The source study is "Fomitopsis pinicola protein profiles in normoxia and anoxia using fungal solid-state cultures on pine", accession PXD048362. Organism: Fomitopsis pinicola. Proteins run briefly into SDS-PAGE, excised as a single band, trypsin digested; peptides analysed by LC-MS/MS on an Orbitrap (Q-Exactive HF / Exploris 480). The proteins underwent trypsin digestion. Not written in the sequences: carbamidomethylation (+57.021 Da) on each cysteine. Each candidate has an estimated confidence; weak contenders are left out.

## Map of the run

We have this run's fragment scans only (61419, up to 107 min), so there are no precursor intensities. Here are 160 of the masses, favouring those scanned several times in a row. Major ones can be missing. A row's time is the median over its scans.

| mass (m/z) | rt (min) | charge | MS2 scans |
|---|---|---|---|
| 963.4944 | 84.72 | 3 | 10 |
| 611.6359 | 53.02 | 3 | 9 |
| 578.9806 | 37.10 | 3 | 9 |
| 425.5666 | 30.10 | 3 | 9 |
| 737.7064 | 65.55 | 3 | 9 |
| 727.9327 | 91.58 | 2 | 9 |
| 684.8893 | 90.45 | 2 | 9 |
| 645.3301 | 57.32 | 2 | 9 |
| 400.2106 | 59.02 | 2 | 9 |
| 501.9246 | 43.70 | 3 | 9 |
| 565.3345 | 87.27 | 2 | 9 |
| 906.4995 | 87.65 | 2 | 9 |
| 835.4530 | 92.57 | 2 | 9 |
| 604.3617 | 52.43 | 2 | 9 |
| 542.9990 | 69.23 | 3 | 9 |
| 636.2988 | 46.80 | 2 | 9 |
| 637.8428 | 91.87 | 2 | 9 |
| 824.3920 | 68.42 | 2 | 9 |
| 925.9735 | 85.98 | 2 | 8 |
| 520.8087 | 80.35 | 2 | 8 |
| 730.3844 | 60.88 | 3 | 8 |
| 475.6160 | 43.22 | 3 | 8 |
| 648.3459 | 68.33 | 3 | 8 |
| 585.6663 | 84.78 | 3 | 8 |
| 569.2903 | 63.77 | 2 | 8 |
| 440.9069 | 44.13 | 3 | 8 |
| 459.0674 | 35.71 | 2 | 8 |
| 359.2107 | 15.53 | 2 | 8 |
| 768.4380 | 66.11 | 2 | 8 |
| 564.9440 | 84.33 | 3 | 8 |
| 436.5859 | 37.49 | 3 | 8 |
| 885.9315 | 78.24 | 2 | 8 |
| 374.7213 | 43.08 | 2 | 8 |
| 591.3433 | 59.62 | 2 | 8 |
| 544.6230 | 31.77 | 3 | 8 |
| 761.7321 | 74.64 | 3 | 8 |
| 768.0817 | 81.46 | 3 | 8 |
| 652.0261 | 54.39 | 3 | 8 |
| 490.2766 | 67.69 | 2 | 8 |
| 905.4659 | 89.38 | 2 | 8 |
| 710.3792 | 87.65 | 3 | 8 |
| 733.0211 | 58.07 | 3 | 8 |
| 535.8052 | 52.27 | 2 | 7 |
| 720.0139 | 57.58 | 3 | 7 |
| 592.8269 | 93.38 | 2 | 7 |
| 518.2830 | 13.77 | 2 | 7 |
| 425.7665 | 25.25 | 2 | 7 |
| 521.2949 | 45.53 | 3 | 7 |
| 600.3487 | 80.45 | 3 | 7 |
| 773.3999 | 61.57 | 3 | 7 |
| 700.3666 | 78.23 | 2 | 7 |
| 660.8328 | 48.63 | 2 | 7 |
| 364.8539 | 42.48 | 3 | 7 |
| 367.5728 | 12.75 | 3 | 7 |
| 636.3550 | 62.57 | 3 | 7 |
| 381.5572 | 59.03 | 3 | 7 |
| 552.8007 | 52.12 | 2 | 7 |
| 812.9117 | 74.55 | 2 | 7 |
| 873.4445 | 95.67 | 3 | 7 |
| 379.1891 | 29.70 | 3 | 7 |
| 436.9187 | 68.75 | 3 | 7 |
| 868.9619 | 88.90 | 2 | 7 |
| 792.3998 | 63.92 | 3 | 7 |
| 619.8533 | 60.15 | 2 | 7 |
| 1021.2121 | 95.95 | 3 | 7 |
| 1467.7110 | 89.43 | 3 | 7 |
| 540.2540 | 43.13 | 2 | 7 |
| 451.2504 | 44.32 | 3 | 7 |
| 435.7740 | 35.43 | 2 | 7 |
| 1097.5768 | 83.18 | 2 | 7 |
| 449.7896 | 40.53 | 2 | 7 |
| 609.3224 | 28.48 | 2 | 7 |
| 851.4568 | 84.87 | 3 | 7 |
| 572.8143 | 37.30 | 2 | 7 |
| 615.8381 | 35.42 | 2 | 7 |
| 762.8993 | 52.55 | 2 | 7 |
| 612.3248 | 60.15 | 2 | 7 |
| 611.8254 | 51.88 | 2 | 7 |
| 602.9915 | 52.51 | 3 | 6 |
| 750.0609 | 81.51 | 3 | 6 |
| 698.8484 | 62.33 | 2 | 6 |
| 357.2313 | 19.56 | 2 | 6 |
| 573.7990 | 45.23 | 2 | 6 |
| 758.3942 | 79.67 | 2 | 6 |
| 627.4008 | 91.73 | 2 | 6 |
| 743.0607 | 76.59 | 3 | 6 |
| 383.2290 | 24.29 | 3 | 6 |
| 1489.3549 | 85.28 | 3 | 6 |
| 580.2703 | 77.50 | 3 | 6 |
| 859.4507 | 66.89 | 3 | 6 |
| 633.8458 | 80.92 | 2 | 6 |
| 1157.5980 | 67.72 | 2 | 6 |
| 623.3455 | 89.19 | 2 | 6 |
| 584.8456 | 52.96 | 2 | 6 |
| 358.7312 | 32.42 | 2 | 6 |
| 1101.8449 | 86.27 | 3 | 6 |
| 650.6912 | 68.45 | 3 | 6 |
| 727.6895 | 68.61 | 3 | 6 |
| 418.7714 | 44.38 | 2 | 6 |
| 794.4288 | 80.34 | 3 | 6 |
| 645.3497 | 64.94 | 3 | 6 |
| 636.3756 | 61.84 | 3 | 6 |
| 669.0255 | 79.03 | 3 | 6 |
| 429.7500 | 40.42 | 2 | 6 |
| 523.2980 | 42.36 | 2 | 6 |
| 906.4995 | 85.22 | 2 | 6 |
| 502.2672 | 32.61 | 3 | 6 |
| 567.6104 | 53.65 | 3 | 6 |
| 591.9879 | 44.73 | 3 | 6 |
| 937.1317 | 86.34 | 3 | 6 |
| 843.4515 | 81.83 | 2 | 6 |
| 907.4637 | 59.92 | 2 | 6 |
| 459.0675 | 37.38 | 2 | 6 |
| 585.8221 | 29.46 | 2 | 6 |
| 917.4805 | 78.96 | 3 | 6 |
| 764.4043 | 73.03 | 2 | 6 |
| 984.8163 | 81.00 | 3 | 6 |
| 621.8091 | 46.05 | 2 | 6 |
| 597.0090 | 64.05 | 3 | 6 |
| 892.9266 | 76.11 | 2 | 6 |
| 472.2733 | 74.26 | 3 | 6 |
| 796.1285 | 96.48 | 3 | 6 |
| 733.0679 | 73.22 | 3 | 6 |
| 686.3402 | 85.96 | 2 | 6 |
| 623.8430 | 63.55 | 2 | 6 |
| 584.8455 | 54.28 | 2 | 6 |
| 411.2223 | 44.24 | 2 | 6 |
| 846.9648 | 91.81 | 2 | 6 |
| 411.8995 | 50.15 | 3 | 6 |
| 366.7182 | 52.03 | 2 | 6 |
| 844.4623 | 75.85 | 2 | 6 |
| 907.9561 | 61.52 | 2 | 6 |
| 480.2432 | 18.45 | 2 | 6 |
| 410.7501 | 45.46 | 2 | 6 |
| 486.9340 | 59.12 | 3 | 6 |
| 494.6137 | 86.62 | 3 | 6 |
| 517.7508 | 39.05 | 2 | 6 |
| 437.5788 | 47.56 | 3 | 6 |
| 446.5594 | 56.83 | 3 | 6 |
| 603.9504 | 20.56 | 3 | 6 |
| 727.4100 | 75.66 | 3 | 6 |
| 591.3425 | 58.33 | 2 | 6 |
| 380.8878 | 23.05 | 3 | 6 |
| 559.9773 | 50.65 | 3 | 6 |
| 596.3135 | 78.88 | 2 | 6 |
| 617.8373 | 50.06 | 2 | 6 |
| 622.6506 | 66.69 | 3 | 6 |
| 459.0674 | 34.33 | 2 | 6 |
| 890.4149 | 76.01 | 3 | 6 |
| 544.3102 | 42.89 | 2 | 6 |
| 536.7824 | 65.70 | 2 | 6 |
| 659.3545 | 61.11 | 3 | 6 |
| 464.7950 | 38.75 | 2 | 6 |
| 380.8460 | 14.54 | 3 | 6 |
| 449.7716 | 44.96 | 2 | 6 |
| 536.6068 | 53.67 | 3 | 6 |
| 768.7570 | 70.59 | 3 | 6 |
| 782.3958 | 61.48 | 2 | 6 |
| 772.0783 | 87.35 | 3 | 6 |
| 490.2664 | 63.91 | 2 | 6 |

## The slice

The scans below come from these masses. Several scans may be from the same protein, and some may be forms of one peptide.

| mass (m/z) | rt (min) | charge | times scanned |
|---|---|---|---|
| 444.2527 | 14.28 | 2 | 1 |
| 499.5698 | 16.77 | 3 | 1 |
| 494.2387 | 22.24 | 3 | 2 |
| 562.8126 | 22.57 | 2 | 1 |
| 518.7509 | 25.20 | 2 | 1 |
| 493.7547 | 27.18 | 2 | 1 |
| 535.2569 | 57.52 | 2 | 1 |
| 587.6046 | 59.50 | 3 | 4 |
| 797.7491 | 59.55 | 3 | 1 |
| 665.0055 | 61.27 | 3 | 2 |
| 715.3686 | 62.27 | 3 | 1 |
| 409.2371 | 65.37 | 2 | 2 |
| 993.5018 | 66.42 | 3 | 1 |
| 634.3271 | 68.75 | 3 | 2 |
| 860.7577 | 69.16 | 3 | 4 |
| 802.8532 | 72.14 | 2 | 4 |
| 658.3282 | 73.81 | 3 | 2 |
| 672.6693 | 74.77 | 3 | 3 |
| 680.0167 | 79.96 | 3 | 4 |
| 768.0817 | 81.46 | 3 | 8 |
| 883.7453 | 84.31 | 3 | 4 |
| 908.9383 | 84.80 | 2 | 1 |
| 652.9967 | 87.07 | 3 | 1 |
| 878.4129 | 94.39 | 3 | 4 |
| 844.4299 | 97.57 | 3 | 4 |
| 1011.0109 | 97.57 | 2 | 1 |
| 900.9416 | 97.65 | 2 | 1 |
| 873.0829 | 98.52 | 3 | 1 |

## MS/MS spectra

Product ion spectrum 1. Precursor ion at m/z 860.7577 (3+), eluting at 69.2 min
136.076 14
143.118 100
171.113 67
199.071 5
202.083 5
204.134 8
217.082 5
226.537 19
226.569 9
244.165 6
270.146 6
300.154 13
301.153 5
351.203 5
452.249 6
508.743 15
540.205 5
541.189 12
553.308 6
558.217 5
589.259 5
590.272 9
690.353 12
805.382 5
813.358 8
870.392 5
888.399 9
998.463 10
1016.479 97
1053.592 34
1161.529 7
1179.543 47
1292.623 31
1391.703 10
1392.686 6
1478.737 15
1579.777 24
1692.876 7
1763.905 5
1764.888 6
Ions assigned:
y_2	204.134
y_3	351.203
y_4	452.249
y_5	553.308
y_6	690.353
y_7	805.382
y_9	1016.479
y_9^2	508.743
y_10	1179.543
y_10^2	590.272
y_11	1292.623
y_12	1391.703
y_13	1478.737
y_14	1579.777
y_15	1692.876
y_16	1763.905
b_2	171.113
b_3	300.154
b_10	888.399
y_9-H2O	998.463
y_10-H2O	1161.529
b_10-H2O	870.392
a_2	143.118
internal ES-H2O	199.071
internal SN	202.083
internal ES	217.082
internal SAAA	301.153
immonium Y	136.076
Putative peptide: AVESSNSAAAITSVLYPNDHTTFGK
Confidence: 0.99
Alternative assignments: none close
From: Alpha-1,4 glucan phosphorylase (FOMPIDRAFT_1124792, S8FLU7, Fomitopsis schrenkii)

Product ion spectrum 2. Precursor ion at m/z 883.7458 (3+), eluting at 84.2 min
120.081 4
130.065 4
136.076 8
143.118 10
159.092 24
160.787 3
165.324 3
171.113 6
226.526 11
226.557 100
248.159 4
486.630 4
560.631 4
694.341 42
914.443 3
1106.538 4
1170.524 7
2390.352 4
Ions assigned:
y_2	248.159
y_6	694.341
y_10	1170.524
b_2	171.113
b_9	914.443
y_10-CH4SO	1106.538
a_2	143.118
immonium Y	136.076
immonium W	159.092
Putative peptide: AVWSGGQEVLAM(+15.99)AYDTM(+15.99)IPGYETK
Confidence: 0.60
Alternative assignments: none close
From: Alpha-1,4 glucan phosphorylase (FOMPIDRAFT_1124792, S8FLU7, Fomitopsis schrenkii), if the peptide is right

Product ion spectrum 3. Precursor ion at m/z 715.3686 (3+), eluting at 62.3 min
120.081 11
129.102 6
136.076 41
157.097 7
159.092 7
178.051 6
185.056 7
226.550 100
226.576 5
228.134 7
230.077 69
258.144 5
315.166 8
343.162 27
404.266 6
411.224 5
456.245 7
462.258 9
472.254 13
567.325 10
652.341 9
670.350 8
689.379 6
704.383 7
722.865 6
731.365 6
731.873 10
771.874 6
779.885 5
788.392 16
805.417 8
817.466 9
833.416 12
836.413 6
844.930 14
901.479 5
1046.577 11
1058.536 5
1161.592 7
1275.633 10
Ions assigned:
y_3	404.266
y_4	567.325
y_5	704.383
y_6	817.466
y_8	1046.577
y_9	1161.592
y_10	1275.633
y_11^2	731.365
y_12^2	788.392
y_13^2	844.930
y_14^2	901.479
b_2	230.077
b_3	343.162
b_4	456.245
y_1-H2O	129.102
y_12-NH3^2	779.885
y_13-NH3^2	836.413
a_3	315.166
internal NL	228.134
immonium Y	136.076
immonium W	159.092
y_11^2 isotope	731.873
Putative peptide: DNLILNWNDTQLHYTRK
Confidence: 0.99
Alternative assignments: none close
From: Alpha-1,4 glucan phosphorylase (FOMPIDRAFT_1124792, S8FLU7, Fomitopsis schrenkii)
Probably mixed in: VRTDPTYPAGFM(+15.99)DVISVEK, 3+, precursor 714.36. Ions: y_4 462.258, b_4 472.254, b_6 670.350, b_7 833.416

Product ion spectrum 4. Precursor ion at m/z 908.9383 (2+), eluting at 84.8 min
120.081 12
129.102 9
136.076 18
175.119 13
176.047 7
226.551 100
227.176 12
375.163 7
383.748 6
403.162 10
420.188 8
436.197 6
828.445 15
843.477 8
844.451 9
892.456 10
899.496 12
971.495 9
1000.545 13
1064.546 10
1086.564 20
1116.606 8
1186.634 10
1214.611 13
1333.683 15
Ions assigned:
y_1	175.119
y_8	892.456
y_10	1064.546
b_3	420.188
y_9-CH4SO	899.496
y_10-CH4SO	1000.545
y_12-CH4SO	1333.683
b_3-NH3	403.162
immonium F	120.081
immonium Y	136.076
Putative peptide: QQYFWTAASLADIM(+15.99)R
Confidence: 0.90
Alternative assignments: none close
From: Alpha-1,4 glucan phosphorylase (FOMPIDRAFT_1124792, S8FLU7, Fomitopsis schrenkii)

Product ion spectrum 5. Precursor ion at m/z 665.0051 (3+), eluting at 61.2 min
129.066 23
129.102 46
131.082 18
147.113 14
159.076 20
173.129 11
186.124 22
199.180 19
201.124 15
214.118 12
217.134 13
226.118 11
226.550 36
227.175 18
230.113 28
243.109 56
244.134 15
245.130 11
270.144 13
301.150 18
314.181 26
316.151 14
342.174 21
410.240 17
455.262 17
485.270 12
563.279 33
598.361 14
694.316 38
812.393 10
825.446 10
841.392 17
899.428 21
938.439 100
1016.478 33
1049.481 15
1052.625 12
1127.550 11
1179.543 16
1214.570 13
Ions assigned:
y_1	147.113
y_9	1016.478
y_10	1179.543
b_2	159.076
b_3	230.113
b_4	301.150
y_1-H2O	129.102
y_2-H2O	186.124
a_2	131.082
Putative peptide: SAAAITSVLYPNDHTTFGK
Confidence: 0.90
Alternative assignments: none close
From: Alpha-1,4 glucan phosphorylase (FOMPIDRAFT_1124792, S8FLU7, Fomitopsis schrenkii)

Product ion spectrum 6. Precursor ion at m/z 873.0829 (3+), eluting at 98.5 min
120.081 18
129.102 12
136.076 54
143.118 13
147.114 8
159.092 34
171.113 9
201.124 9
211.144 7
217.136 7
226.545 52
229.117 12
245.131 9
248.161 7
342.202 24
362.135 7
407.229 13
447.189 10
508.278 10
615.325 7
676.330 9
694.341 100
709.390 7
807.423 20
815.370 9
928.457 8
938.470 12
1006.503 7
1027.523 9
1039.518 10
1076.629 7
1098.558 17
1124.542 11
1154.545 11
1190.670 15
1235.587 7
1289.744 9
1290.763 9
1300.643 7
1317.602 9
Ions assigned:
y_1	147.114
y_2	248.161
y_6	694.341
y_7	807.423
y_8	938.470
y_9	1039.518
y_10	1154.545
y_11	1317.602
b_2	171.113
b_8	815.370
b_10	1027.523
b_11	1098.558
b_13	1300.643
y_1-H2O	129.102
y_6-H2O	676.330
a_2	143.118
internal EV-CO	201.124
internal IP	211.144
internal MI-CO	217.136
internal EV	229.117
internal MI	245.131
internal EVL	342.202
internal PGYE	447.189
immonium Y	136.076
immonium W	159.092
Putative peptide: AVWSGGQEVLAMAYDTMIPGYETK
Confidence: 0.99
Alternative assignments: none close
From: Alpha-1,4 glucan phosphorylase (FOMPIDRAFT_1124792, S8FLU7, Fomitopsis schrenkii)

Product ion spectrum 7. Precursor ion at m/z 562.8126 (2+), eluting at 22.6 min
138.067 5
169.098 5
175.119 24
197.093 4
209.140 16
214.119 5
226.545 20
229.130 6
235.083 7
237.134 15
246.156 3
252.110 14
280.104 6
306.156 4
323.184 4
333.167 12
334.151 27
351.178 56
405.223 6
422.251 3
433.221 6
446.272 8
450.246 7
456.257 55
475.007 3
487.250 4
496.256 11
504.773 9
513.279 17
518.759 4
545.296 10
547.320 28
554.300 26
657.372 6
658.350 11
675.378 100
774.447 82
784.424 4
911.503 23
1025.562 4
Ions assigned:
y_1	175.119
y_2	246.156
y_4	446.272
y_5	547.320
y_6	675.378
y_7	774.447
y_8	911.503
y_8^2	456.257
y_9^2	513.279
b_2	214.119
b_3	351.178
b_4	450.246
y_2-NH3	229.130
y_6-H2O	657.372
y_6-NH3	658.350
b_2-NH3	197.093
b_3-H2O	333.167
b_3-NH3	334.151
b_4-NH3	433.221
a_3	323.184
a_4	422.251
p-NH3^2	554.300
internal HV-CO	209.140
internal HV	237.134
internal NH	252.110
Putative peptide: VNHVQTSLAR
Confidence: 0.99
Alternative assignments: none close
From: Alpha-1,4 glucan phosphorylase (FOMPIDRAFT_1124792, S8FLU7, Fomitopsis schrenkii)

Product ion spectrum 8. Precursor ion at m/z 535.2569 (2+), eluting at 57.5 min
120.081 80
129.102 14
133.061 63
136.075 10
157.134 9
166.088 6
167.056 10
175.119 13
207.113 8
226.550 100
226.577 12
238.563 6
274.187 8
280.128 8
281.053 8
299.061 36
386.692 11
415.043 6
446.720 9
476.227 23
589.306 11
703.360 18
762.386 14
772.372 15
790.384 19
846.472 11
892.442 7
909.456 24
Ions assigned:
y_1	133.061
y_2	280.128
b_4	476.227
b_5	589.306
b_6	703.360
b_7	790.384
b_7-H2O	772.372
b_7-H2O^2	386.692
a_7	762.386
immonium F	120.081
Putative peptide: RGFDLNSFN
Confidence: 0.99
Alternative assignments: none close
From: Alpha-1,4 glucan phosphorylase (FOMPIDRAFT_1124792, S8FLU7, Fomitopsis schrenkii)

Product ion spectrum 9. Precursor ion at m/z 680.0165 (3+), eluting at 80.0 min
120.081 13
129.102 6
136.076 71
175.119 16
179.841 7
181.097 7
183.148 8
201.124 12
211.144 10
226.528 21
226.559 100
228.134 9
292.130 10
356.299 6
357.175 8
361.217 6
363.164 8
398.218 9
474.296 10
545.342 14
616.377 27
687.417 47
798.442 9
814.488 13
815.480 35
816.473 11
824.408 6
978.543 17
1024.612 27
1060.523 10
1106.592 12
Ions assigned:
y_1	175.119
y_3	361.217
y_4	474.296
y_5	545.342
y_6	616.377
y_7	687.417
y_8	815.480
y_9	978.543
y_11	1106.592
b_3	363.164
b_10	1060.523
y_8-NH3	798.442
internal LS	201.124
internal NL	228.134
internal YQ	292.130
immonium Y	136.076
Putative peptide: QAYNLDNLGAYQAAALSVR
Confidence: 0.99
Alternative assignments: none close
From: Alpha-1,4 glucan phosphorylase (FOMPIDRAFT_1124792, S8FLU7, Fomitopsis schrenkii)

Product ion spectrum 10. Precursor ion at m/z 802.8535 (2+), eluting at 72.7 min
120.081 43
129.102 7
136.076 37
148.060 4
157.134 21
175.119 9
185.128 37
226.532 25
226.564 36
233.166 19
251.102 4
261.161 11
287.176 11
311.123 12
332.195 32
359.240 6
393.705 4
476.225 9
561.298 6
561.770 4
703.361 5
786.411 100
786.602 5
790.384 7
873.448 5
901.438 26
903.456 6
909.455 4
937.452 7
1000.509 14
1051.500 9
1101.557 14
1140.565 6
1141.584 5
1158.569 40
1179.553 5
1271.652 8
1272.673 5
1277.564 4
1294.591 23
Ions assigned:
y_1	148.060
y_2	311.123
b_4	476.225
b_7	790.384
b_8	937.452
b_9	1051.500
b_10^2	561.770
b_11	1179.553
b_12	1294.591
b_12-NH3	1277.564
a_8	909.455
immonium F	120.081
immonium Y	136.076
Putative peptide: RGFDLNSFNAGDYE
Confidence: 0.99
Alternative assignments: none close
From: Alpha-1,4 glucan phosphorylase (FOMPIDRAFT_1124792, S8FLU7, Fomitopsis schrenkii)

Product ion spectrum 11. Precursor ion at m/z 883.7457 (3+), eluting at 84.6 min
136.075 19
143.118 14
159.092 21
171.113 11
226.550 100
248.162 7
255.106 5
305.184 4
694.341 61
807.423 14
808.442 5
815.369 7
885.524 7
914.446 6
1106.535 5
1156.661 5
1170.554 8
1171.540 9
Relative to scan 6, the neutral mass is about 31.99 Da heavier. Recurring here: that scan's b_2, b_8, y_2, y_6 and y_7.
Ions assigned:
y_2	248.162
y_6	694.341
y_7	807.423
b_2	171.113
b_8	815.369
b_9	914.446
y_10-CH4SO	1106.535
a_2	143.118
immonium Y	136.075
immonium W	159.092
Putative peptide: AVWSGGQEVLAM(+15.99)AYDTM(+15.99)IPGYETK
Confidence: 0.90
Alternative assignments: none close
From: Alpha-1,4 glucan phosphorylase (FOMPIDRAFT_1124792, S8FLU7, Fomitopsis schrenkii)

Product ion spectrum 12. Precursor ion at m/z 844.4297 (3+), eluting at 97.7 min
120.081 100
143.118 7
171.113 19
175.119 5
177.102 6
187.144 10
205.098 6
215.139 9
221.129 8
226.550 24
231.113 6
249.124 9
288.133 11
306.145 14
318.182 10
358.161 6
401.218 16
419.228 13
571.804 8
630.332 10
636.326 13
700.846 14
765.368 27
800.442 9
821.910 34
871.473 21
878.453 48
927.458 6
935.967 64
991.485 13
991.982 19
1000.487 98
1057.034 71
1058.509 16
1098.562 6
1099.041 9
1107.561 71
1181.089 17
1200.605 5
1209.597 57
Ions assigned:
y_1	175.119
y_7	630.332
y_9	800.442
y_10	871.473
y_12^2	571.804
y_13^2	636.326
y_14^2	700.846
y_15^2	765.368
y_16^2	821.910
y_17^2	878.453
y_18^2	935.967
y_19^2	1000.487
y_20^2	1057.034
y_21^2	1107.561
y_22^2	1181.089
y_23^2	1209.597
b_2	171.113
b_3	318.182
b_4	419.228
y_18-NH3^2	927.458
y_19-H2O^2	991.485
y_19-NH3^2	991.982
y_21-NH3^2	1099.041
b_4-H2O	401.218
a_2	143.118
internal GF-CO	177.102
internal TL-CO	187.144
internal GF	205.098
internal TL	215.139
internal FT-CO	221.129
internal FT-H2O	231.113
internal FT	249.124
internal GFT-H2O	288.133
internal GFT	306.145
internal LED	358.161
immonium F	120.081
Putative peptide: IGFTLEDLLEEERDAGLGNGGLGR
Confidence: 0.99
Alternative assignments: none close
From: Alpha-1,4 glucan phosphorylase (FOMPIDRAFT_1124792, S8FLU7, Fomitopsis schrenkii)

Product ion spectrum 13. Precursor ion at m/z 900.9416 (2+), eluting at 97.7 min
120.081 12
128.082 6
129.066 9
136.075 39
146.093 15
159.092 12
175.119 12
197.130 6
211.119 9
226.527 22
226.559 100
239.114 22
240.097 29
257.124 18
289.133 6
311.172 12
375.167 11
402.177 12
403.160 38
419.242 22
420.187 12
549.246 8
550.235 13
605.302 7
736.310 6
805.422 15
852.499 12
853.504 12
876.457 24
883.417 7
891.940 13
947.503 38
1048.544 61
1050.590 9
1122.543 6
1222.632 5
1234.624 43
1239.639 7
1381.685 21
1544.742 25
Compared with scan 4, the neutral mass is about 15.99 Da lighter. The peaks in common include scan 4's b_3 and y_1. Moved by the same mass: scan 4's y_8 to 876.457, y_10 to 1048.544.
Ions assigned:
y_1	175.119
y_3	419.242
y_5	605.302
y_7	805.422
y_8	876.457
y_9	947.503
y_10	1048.544
y_11	1234.624
y_12	1381.685
y_13	1544.742
b_2	257.124
b_3	420.187
y_2-NH3	289.133
b_2-H2O	239.114
b_2-NH3	240.097
b_3-H2O	402.177
b_3-NH3	403.160
b_4-H2O	549.246
b_4-NH3	550.235
b_5-NH3	736.310
p-H2O^2	891.940
immonium F	120.081
immonium Y	136.075
immonium W	159.092
Putative peptide: QQYFWTAASLADIMR
Confidence: 0.99
Alternative assignments: none close
From: Alpha-1,4 glucan phosphorylase (FOMPIDRAFT_1124792, S8FLU7, Fomitopsis schrenkii)

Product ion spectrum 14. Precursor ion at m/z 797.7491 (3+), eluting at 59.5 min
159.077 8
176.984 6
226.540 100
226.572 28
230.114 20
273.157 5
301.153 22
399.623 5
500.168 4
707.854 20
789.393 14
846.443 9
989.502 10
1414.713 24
Against scan 5, the neutral mass is about 398.23 Da heavier. Shared peaks include that scan's b_2, b_3 and b_4. Shifted by that mass: scan 5's y_9 to 1414.713 (y_12 here).
Ions assigned:
y_12	1414.713
y_12^2	707.854
y_13^2	789.393
y_17^2	989.502
b_2	159.077
b_3	230.114
b_4	301.153
a_4	273.157
Putative peptide: SAAAITSVLYPNDHTTFGKELR
Confidence: 0.90
Alternative assignments: none close
From: Alpha-1,4 glucan phosphorylase (FOMPIDRAFT_1124792, S8FLU7, Fomitopsis schrenkii)

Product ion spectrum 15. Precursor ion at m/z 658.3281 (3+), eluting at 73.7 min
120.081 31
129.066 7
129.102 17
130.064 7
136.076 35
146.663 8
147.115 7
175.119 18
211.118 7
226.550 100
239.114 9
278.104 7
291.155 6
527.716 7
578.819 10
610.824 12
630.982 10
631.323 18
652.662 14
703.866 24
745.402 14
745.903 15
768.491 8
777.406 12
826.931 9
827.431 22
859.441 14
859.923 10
Ions assigned:
y_1	175.119
y_6	777.406
y_11^2	610.824
y_12^2	703.866
b_2-H2O	239.114
p-NH3^3	652.662
immonium F	120.081
immonium Y	136.076
Putative peptide: QQYFWTAASLADIM(+15.99)RR
Confidence: 0.90
Alternative assignments: none close
From: Alpha-1,4 glucan phosphorylase (FOMPIDRAFT_1124792, S8FLU7, Fomitopsis schrenkii)

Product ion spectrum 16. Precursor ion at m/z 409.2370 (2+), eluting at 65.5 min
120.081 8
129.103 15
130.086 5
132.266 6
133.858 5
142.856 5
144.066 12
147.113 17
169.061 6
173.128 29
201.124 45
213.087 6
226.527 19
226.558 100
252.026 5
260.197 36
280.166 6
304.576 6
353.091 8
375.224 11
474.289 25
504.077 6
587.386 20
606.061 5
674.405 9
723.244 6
Ions assigned:
y_1	147.113
y_2	260.197
y_3	375.224
y_4	474.289
y_6	674.405
b_1	144.066
y_1-H2O	129.103
y_1-NH3	130.086
b_2-H2O	213.087
Putative peptide: (+42.01)-TSIVDLK
Confidence: 0.99
Alternative assignments: none close
From: Alpha-1,4 glucan phosphorylase (FOMPIDRAFT_1124792, S8FLU7, Fomitopsis schrenkii)

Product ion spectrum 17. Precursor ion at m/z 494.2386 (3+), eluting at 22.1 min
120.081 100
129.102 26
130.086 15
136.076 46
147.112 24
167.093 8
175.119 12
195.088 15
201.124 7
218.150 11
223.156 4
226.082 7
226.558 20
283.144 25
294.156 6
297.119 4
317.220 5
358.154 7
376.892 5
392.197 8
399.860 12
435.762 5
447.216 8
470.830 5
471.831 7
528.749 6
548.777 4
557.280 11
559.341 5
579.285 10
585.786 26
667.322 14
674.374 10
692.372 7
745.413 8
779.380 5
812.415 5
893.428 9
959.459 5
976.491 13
Ions assigned:
y_1	147.112
y_3	392.197
y_8	976.491
y_9^2	557.280
y_10^2	585.786
y_11^2	667.322
y_1-H2O	129.102
y_1-NH3	130.086
y_8-NH3	959.459
a_2	283.144
internal GH-CO	167.093
internal GH	195.088
internal YGH	358.154
immonium F	120.081
immonium Y	136.076
Putative peptide: FYGHAERLDNMK
Confidence: 0.99
Alternative assignments: none close
From: Alpha-1,4 glucan phosphorylase (FOMPIDRAFT_1124792, S8FLU7, Fomitopsis schrenkii)

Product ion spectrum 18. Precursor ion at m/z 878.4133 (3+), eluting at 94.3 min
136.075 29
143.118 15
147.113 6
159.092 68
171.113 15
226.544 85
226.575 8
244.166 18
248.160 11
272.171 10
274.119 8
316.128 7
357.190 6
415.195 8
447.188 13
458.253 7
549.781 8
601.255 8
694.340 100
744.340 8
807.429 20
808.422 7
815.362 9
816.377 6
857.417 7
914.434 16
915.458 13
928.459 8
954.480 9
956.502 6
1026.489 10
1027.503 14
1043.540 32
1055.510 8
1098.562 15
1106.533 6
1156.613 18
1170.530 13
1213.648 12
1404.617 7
Against scan 11, the neutral mass is about 16.00 Da lighter. The peaks in common include scan 11's b_2, b_8, b_9, y_2, y_6 and y_7.
Ions assigned:
y_1	147.113
y_2	248.160
y_6	694.340
y_7	807.429
y_9	1055.510
y_10	1170.530
y_12	1404.617
b_2	171.113
b_3	357.190
b_8	815.362
b_9	914.434
b_10	1027.503
b_11	1098.562
y_10-CH4SO	1106.533
a_2	143.118
internal WS	274.119
internal PGYE	447.188
immonium Y	136.075
immonium W	159.092
Putative peptide: AVWSGGQEVLAMAYDTM(+15.99)IPGYETK
Confidence: 0.99
Alternative assignments: none close
From: Alpha-1,4 glucan phosphorylase (FOMPIDRAFT_1124792, S8FLU7, Fomitopsis schrenkii)

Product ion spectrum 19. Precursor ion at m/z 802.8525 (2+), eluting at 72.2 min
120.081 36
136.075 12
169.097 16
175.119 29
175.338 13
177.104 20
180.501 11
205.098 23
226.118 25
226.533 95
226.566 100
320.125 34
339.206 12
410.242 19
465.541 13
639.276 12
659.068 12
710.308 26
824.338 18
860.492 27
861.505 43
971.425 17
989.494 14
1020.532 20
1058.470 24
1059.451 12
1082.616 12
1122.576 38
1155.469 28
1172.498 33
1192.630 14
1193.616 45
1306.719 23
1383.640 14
Ions assigned:
y_1	175.119
y_5	639.276
y_6	710.308
y_8	971.425
y_10	1172.498
b_2	205.098
b_3	320.125
y_10-NH3	1155.469
a_2	177.104
immonium F	120.081
immonium Y	136.075
Putative peptide: GFDLNSFNAGDYER
Confidence: 0.99
Alternative assignments: none close
From: Alpha-1,4 glucan phosphorylase (FOMPIDRAFT_1124792, S8FLU7, Fomitopsis schrenkii)

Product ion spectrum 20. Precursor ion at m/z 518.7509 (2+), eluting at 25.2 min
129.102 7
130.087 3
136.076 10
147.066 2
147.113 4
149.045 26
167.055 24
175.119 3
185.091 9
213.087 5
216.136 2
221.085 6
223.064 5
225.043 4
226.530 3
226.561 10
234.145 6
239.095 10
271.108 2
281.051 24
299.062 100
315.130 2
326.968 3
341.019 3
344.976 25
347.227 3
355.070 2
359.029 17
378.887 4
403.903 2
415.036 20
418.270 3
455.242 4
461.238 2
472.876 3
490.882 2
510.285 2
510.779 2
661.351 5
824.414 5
Ions assigned:
y_1	147.113
y_2	234.145
y_3	347.227
y_4	418.270
y_6	661.351
y_7	824.414
y_8^2	461.238
b_2	213.087
y_1-H2O	129.102
y_1-NH3	130.087
y_2-H2O	216.136
a_2	185.091
immonium Y	136.076
Putative peptide: DPYNEAISK
Confidence: 0.99
Alternative assignments: none close
From: Alpha-1,4 glucan phosphorylase (FOMPIDRAFT_1124792, S8FLU7, Fomitopsis schrenkii)

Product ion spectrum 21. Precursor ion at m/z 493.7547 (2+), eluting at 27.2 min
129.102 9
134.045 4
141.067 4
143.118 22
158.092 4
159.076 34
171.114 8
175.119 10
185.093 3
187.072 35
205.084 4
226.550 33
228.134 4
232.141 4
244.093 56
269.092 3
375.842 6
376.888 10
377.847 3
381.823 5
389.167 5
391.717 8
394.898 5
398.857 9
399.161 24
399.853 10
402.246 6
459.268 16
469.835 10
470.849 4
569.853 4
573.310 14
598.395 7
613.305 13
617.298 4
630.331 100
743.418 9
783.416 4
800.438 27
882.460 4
Against scan 12, the neutral mass is about 1544.77 Da lighter. The peaks in common include that scan's y_1, y_7 and y_9.
Ions assigned:
y_1	175.119
y_2	232.141
y_4	402.246
y_5	459.268
y_6	573.310
y_7	630.331
y_8	743.418
y_9	800.438
b_2	187.072
b_3	244.093
y_1-NH3	158.092
y_7-NH3	613.305
y_9-NH3	783.416
a_2	159.076
internal GL-CO	143.118
internal GL	171.114
internal GLG	228.134
Putative peptide: DAGLGNGGLGR
Confidence: 0.99
Alternative assignments: none close
From: Alpha-1,4 glucan phosphorylase (FOMPIDRAFT_1124792, S8FLU7, Fomitopsis schrenkii)

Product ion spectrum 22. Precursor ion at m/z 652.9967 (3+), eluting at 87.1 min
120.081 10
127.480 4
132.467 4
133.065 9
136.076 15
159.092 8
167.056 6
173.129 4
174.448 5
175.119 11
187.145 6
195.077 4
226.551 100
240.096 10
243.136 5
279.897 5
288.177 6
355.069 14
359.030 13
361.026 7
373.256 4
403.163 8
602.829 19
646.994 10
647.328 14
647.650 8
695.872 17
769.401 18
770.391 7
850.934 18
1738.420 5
Against scan 15, the neutral mass is about 15.99 Da lighter. Recurring here: scan 15's y_1. Shifted by that mass, divided by the ion's charge: scan 15's y_11^2 to 602.829, y_12^2 to 695.872.
Ions assigned:
y_1	175.119
y_4^2	288.177
y_11^2	602.829
y_12^2	695.872
y_13^2	769.401
y_14^2	850.934
b_2-NH3	240.096
b_3-NH3	403.163
p-H2O^3	646.994
p-NH3^3	647.328
immonium F	120.081
immonium Y	136.076
immonium W	159.092
Putative peptide: QQYFWTAASLADIMRR
Confidence: 0.90
Alternative assignments: none close
From: Alpha-1,4 glucan phosphorylase (FOMPIDRAFT_1124792, S8FLU7, Fomitopsis schrenkii)

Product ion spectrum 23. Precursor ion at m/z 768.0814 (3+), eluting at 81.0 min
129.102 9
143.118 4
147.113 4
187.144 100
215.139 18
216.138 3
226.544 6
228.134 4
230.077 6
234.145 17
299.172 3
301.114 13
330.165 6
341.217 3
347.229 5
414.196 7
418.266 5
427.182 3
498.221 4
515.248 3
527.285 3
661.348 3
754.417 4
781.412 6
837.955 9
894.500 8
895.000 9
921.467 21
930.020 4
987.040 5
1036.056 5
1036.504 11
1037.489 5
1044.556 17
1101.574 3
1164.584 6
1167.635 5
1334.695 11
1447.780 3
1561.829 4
Against scan 20, the neutral mass is about 1265.74 Da heavier. Recurring here: that scan's y_1, y_2, y_3, y_4 and y_6.
Ions assigned:
y_1	147.113
y_2	234.145
y_3	347.229
y_4	418.266
y_6	661.348
y_8	921.467
y_9	1036.504
y_10	1164.584
y_12	1334.695
y_13	1447.780
y_14	1561.829
y_14^2	781.412
y_15^2	837.955
y_16^2	894.500
y_17^2	930.020
y_18^2	987.040
y_19^2	1044.556
b_2	215.139
b_3	330.165
b_5	515.248
y_1-H2O	129.102
y_2-H2O	216.138
b_4-NH3	427.182
b_5-NH3	498.221
a_2	187.144
internal LN	228.134
internal DN	230.077
internal NAL	299.172
internal DNA	301.114
internal LLN	341.217
internal LDNA	414.196
y_16^2 isotope	895.000
Putative peptide: TLDNALLNLGLKDPYNEAISK
Confidence: 0.99
Alternative assignments: none close
From: Alpha-1,4 glucan phosphorylase (FOMPIDRAFT_1124792, S8FLU7, Fomitopsis schrenkii)

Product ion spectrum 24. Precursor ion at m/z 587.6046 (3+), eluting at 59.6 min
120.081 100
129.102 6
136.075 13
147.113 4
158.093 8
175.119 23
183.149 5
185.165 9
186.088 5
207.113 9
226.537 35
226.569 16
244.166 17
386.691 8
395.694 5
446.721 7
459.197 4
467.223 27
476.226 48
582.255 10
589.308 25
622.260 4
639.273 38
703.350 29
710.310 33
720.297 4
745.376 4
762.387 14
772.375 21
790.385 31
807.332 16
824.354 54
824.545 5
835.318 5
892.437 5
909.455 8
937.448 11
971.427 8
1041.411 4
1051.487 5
Relative to scan 10, this peptide measures about 156.10 Da heavier. Shared peaks include that scan's b_4, b_7, b_8 and b_9. Shifted by that mass: scan 10's y_2 to 467.223 (y_3 here).
Ions assigned:
y_1	175.119
y_3	467.223
y_4	582.255
y_5	639.273
y_6	710.310
y_7	824.354
y_8	971.427
b_4	476.226
b_5	589.308
b_6	703.350
b_7	790.385
b_7^2	395.694
b_8	937.448
b_9	1051.487
y_1-NH3	158.093
y_7-NH3	807.332
y_9-NH3	1041.411
b_4-NH3	459.197
b_7-H2O	772.375
b_7-H2O^2	386.691
a_7	762.387
a_8	909.455
internal NA	186.088
immonium F	120.081
immonium Y	136.075
Putative peptide: RGFDLNSFNAGDYER
Confidence: 0.99
Alternative assignments: none close
From: Alpha-1,4 glucan phosphorylase (FOMPIDRAFT_1124792, S8FLU7, Fomitopsis schrenkii)

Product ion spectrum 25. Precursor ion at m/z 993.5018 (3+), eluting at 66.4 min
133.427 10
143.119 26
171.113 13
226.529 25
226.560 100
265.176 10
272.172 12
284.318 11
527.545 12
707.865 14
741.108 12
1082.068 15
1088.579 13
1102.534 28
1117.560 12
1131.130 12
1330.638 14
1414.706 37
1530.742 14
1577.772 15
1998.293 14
Relative to scan 1, the neutral mass is about 398.23 Da heavier. Shared peaks include scan 1's b_2. Shifted by that mass, divided by the ion's charge: that scan's y_6 to 1088.579 (y_9 here), y_9 to 1414.706 (y_12 here), y_9^2 to 707.865 (y_12^2 here), y_10 to 1577.772 (y_13 here).
Ions assigned:
y_9	1088.579
y_12	1414.706
y_12^2	707.865
y_13	1577.772
b_2	171.113
b_12	1102.534
a_2	143.119
Putative peptide: AVESSNSAAAITSVLYPNDHTTFGKELR
Confidence: 0.60
Alternative assignments: none close
From: Alpha-1,4 glucan phosphorylase (FOMPIDRAFT_1124792, S8FLU7, Fomitopsis schrenkii), if the peptide is right

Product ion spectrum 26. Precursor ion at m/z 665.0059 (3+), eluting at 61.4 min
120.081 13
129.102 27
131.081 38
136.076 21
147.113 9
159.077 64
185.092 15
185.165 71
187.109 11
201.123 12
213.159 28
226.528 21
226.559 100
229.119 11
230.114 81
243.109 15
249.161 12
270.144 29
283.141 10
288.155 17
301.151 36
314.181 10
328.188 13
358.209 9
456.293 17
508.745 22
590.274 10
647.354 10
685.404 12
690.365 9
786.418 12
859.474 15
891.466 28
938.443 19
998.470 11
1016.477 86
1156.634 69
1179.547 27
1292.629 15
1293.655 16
Same precursor as scan 5 and at about the same time. The peaks in common include scan 5's b_2, b_3, b_4, y_1, y_9 and y_10.
Ions assigned:
y_1	147.113
y_9	1016.477
y_9^2	508.745
y_10	1179.547
y_10^2	590.274
y_11	1292.629
b_2	159.077
b_3	230.114
b_4	301.151
y_1-H2O	129.102
y_2-NH3	187.109
y_9-H2O	998.470
b_4-H2O	283.141
a_2	131.081
internal VL-CO	185.165
internal VL	213.159
internal TSV-H2O	270.144
internal TSV	288.155
immonium F	120.081
immonium Y	136.076
Putative peptide: SAAAITSVLYPNDHTTFGK
Confidence: 0.90
Alternative assignments: none close
From: Alpha-1,4 glucan phosphorylase (FOMPIDRAFT_1124792, S8FLU7, Fomitopsis schrenkii)

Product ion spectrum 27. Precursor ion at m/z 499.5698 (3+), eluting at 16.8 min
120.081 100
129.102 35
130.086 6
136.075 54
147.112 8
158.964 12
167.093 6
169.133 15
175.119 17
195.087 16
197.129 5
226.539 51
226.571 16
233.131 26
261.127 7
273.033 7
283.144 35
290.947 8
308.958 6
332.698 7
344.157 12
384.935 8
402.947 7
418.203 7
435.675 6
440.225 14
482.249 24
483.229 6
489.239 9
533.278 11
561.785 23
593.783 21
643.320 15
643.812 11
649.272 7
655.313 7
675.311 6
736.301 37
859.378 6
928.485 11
Compared with scan 17, the neutral mass is about 15.99 Da heavier. Shared peaks include that scan's y_1. Moved by the same mass, divided by the ion's charge: that scan's y_10^2 to 593.783, y_11^2 to 675.311.
Ions assigned:
y_1	147.112
y_10^2	593.783
y_11^2	675.311
y_1-H2O	129.102
y_1-NH3	130.086
y_8-CH4SO	928.485
y_10-CH4SO^2	561.785
y_11-CH4SO^2	643.320
a_2	283.144
immonium F	120.081
immonium Y	136.075
Putative peptide: FYGHAERLDNM(+15.99)K
Confidence: 0.90
Alternative assignments: none close
From: Alpha-1,4 glucan phosphorylase (FOMPIDRAFT_1124792, S8FLU7, Fomitopsis schrenkii)

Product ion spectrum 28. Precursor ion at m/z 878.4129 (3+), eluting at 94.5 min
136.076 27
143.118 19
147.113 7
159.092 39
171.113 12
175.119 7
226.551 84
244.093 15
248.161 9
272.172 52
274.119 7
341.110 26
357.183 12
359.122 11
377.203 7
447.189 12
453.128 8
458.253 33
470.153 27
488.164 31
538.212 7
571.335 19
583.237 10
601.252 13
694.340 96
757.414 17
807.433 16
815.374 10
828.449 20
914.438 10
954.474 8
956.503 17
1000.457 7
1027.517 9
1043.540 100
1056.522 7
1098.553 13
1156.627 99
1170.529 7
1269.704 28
The same precursor as scan 18 and at about the same time. Shared peaks include that scan's b_9, b_10, b_11, y_1, y_2, y_6, y_7 and y_10.
Ions assigned:
y_1	147.113
y_2	248.161
y_3	377.203
y_6	694.340
y_7	807.433
y_8	954.474
y_10	1170.529
b_2	171.113
b_8	815.374
b_9	914.438
b_10	1027.517
b_11	1098.553
a_2	143.118
internal PGYE	447.189
immonium Y	136.076
immonium W	159.092
Putative peptide: AVWSGGQEVLAMAYDTM(+15.99)IPGYETK
Confidence: 0.98
Alternative assignments: none close
From: Alpha-1,4 glucan phosphorylase (FOMPIDRAFT_1124792, S8FLU7, Fomitopsis schrenkii)
Probably mixed in: EDNEIISQAWLWPR, 2+, precursor 878.94. Ions: y_1 175.119, y_2 272.172, b_3 359.122, y_3 458.253, b_4 488.164, y_4 571.335, y_5 757.414, y_6 828.449, b_9 1000.457, y_8 1043.540, y_9 1156.627, y_10 1269.704

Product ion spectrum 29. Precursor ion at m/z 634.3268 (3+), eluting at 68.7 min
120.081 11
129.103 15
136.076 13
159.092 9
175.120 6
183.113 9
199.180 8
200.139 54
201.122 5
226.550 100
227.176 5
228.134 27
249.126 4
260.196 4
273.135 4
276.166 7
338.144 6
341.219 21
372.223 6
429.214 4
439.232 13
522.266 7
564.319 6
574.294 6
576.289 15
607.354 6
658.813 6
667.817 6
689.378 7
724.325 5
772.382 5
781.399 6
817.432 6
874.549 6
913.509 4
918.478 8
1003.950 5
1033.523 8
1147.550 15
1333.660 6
Ions assigned:
y_1	175.120
y_2	276.166
y_3	439.232
y_4	576.289
y_5	689.378
y_6	817.432
y_7	918.478
y_8	1033.523
y_9	1147.550
b_2	228.134
b_3	341.219
y_10-NH3^2	658.813
y_12-NH3^2	772.382
a_2	200.139
internal LI-CO	199.180
internal LI	227.176
immonium Y	136.076
immonium W	159.092
Putative peptide: NLILNWNDTQLHYTR
Confidence: 0.99
Alternative assignments: none close
From: Alpha-1,4 glucan phosphorylase (FOMPIDRAFT_1124792, S8FLU7, Fomitopsis schrenkii)

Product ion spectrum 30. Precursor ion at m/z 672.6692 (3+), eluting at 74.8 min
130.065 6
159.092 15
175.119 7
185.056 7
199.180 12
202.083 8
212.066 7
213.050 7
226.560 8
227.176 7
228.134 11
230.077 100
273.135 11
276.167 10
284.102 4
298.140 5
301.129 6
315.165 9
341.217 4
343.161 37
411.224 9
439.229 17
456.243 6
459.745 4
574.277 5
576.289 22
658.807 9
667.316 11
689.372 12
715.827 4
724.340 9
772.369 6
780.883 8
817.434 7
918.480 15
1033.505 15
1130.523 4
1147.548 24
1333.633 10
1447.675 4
Relative to scan 29, this peptide measures about 115.03 Da heavier. The peaks in common include scan 29's y_2, y_3, y_4, y_5, y_6, y_7, y_8 and y_9. Shifted by that mass: scan 29's b_2 to 343.161 (b_3 here), b_3 to 456.243 (b_4 here).
Ions assigned:
y_1	175.119
y_2	276.167
y_3	439.229
y_4	576.289
y_5	689.372
y_6	817.434
y_7	918.480
y_7^2	459.745
y_8	1033.505
y_9	1147.548
y_9^2	574.277
y_10	1333.633
y_10^2	667.316
y_11	1447.675
y_11^2	724.340
y_12^2	780.883
b_2	230.077
b_3	343.161
b_4	456.243
y_9-NH3	1130.523
y_10-NH3^2	658.807
y_11-NH3^2	715.827
y_12-NH3^2	772.369
b_2-H2O	212.066
b_2-NH3	213.050
a_2	202.083
a_3	315.165
internal LI-CO	199.180
internal LI	227.176
internal NL	228.134
internal NW-CO	273.135
internal NW	301.129
internal NLI	341.217
immonium W	159.092
Putative peptide: DNLILNWNDTQLHYTR
Confidence: 0.99
Alternative assignments: none close
From: Alpha-1,4 glucan phosphorylase (FOMPIDRAFT_1124792, S8FLU7, Fomitopsis schrenkii)

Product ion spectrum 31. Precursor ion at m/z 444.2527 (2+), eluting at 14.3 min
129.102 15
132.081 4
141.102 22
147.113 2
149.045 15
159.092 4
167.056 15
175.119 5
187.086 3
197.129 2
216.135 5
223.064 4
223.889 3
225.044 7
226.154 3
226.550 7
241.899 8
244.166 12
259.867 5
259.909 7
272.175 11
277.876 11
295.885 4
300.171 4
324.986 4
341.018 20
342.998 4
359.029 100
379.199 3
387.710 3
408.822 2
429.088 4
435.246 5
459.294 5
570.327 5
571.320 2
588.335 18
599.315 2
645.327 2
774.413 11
Ions assigned:
y_1	147.113
y_2	244.166
y_4	459.294
y_5	588.335
y_6	774.413
y_6^2	387.710
b_2	300.171
y_1-H2O	129.102
y_2-H2O	226.154
y_5-H2O	570.327
y_6-NH3^2	379.199
a_2	272.175
p-H2O^2	435.246
immonium W	159.092
Putative peptide: LWESKPK
Confidence: 0.99
Alternative assignments: none close
From: Alpha-1,4 glucan phosphorylase (FOMPIDRAFT_1124792, S8FLU7, Fomitopsis schrenkii)

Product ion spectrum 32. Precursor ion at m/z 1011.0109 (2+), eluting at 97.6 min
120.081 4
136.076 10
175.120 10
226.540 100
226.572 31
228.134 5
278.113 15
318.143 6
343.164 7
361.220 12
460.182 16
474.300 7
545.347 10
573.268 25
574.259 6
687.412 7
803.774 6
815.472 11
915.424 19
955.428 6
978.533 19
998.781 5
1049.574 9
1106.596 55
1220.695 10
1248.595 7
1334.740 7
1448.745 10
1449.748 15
Relative to scan 9, this peptide measures about 17.02 Da lighter. Recurring here: that scan's y_1, y_3, y_4, y_5, y_7, y_8, y_9 and y_11.
Ions assigned:
y_1	175.120
y_3	361.220
y_4	474.300
y_5	545.347
y_7	687.412
y_8	815.472
y_9	978.533
y_10	1049.574
y_11	1106.596
y_14	1448.745
b_4	460.182
b_5	573.268
b_8	915.424
b_9-NH3	955.428
a_3	318.143
internal NL	228.134
internal YN	278.113
internal NLD	343.164
immonium Y	136.076
y_14 isotope	1449.748
Putative peptide: (-17.03)-QAYNLDNLGAYQAAALSVR
Confidence: 0.99
Alternative assignments: none close
From: Alpha-1,4 glucan phosphorylase (FOMPIDRAFT_1124792, S8FLU7, Fomitopsis schrenkii)

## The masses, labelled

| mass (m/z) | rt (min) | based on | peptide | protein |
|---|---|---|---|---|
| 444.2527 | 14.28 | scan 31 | LWESKPK | Alpha-1,4 glucan phosphorylase (S8FLU7) |
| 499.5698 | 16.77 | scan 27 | FYGHAERLDNM(+15.99)K | Alpha-1,4 glucan phosphorylase (S8FLU7) |
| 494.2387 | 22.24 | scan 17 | FYGHAERLDNMK | Alpha-1,4 glucan phosphorylase (S8FLU7) |
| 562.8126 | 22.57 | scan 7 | VNHVQTSLAR | Alpha-1,4 glucan phosphorylase (S8FLU7) |
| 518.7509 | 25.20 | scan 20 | DPYNEAISK | Alpha-1,4 glucan phosphorylase (S8FLU7) |
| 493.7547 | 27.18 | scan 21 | DAGLGNGGLGR | Alpha-1,4 glucan phosphorylase (S8FLU7) |
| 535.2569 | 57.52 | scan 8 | RGFDLNSFN | Alpha-1,4 glucan phosphorylase (S8FLU7) |
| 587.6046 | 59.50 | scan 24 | RGFDLNSFNAGDYER | Alpha-1,4 glucan phosphorylase (S8FLU7) |
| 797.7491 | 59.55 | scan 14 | SAAAITSVLYPNDHTTFGKELR | Alpha-1,4 glucan phosphorylase (S8FLU7) |
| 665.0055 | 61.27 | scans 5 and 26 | SAAAITSVLYPNDHTTFGK | Alpha-1,4 glucan phosphorylase (S8FLU7) |
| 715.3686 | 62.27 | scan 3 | DNLILNWNDTQLHYTRK | Alpha-1,4 glucan phosphorylase (S8FLU7) |
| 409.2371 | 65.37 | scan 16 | (+42.01)-TSIVDLK | Alpha-1,4 glucan phosphorylase (S8FLU7) |
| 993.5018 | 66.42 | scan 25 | AVESSNSAAAITSVLYPNDHTTFGKELR (uncertain) | Alpha-1,4 glucan phosphorylase (S8FLU7), if the peptide is right |
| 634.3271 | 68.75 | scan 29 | NLILNWNDTQLHYTR | Alpha-1,4 glucan phosphorylase (S8FLU7) |
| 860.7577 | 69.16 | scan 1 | AVESSNSAAAITSVLYPNDHTTFGK | Alpha-1,4 glucan phosphorylase (S8FLU7) |
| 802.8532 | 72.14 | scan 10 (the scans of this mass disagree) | RGFDLNSFNAGDYE | Alpha-1,4 glucan phosphorylase (S8FLU7) |
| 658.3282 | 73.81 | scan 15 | QQYFWTAASLADIM(+15.99)RR | Alpha-1,4 glucan phosphorylase (S8FLU7) |
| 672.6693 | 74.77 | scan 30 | DNLILNWNDTQLHYTR | Alpha-1,4 glucan phosphorylase (S8FLU7) |
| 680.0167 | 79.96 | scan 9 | QAYNLDNLGAYQAAALSVR | Alpha-1,4 glucan phosphorylase (S8FLU7) |
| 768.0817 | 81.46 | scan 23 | TLDNALLNLGLKDPYNEAISK | Alpha-1,4 glucan phosphorylase (S8FLU7) |
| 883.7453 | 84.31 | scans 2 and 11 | AVWSGGQEVLAM(+15.99)AYDTM(+15.99)IPGYETK | Alpha-1,4 glucan phosphorylase (S8FLU7) |
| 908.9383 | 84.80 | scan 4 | QQYFWTAASLADIM(+15.99)R | Alpha-1,4 glucan phosphorylase (S8FLU7) |
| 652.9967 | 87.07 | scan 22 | QQYFWTAASLADIMRR | Alpha-1,4 glucan phosphorylase (S8FLU7) |
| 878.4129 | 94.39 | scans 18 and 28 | AVWSGGQEVLAMAYDTM(+15.99)IPGYETK | Alpha-1,4 glucan phosphorylase (S8FLU7) |
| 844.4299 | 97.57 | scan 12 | IGFTLEDLLEEERDAGLGNGGLGR | Alpha-1,4 glucan phosphorylase (S8FLU7) |
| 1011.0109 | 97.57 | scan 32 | (-17.03)-QAYNLDNLGAYQAAALSVR | Alpha-1,4 glucan phosphorylase (S8FLU7) |
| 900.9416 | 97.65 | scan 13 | QQYFWTAASLADIMR | Alpha-1,4 glucan phosphorylase (S8FLU7) |
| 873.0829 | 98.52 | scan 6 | AVWSGGQEVLAMAYDTMIPGYETK | Alpha-1,4 glucan phosphorylase (S8FLU7) |

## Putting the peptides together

- Scans 1, 3, 4, 5, 6, 7, 8, 9, 10, 11, 12, 13, 14, 15, 16, 17, 18, 19, 20, 21, 22, 23, 24, 26, 27, 28, 29, 30, 31 and 32: 22 peptides of Alpha-1,4 glucan phosphorylase (FOMPIDRAFT_1124792, S8FLU7, Fomitopsis schrenkii). These scans cover residues 2-8, 65-110, 127-171, 236-271, 278-327 and 330-345 of its 870 residues. Scans 2 and 25 may belong here too.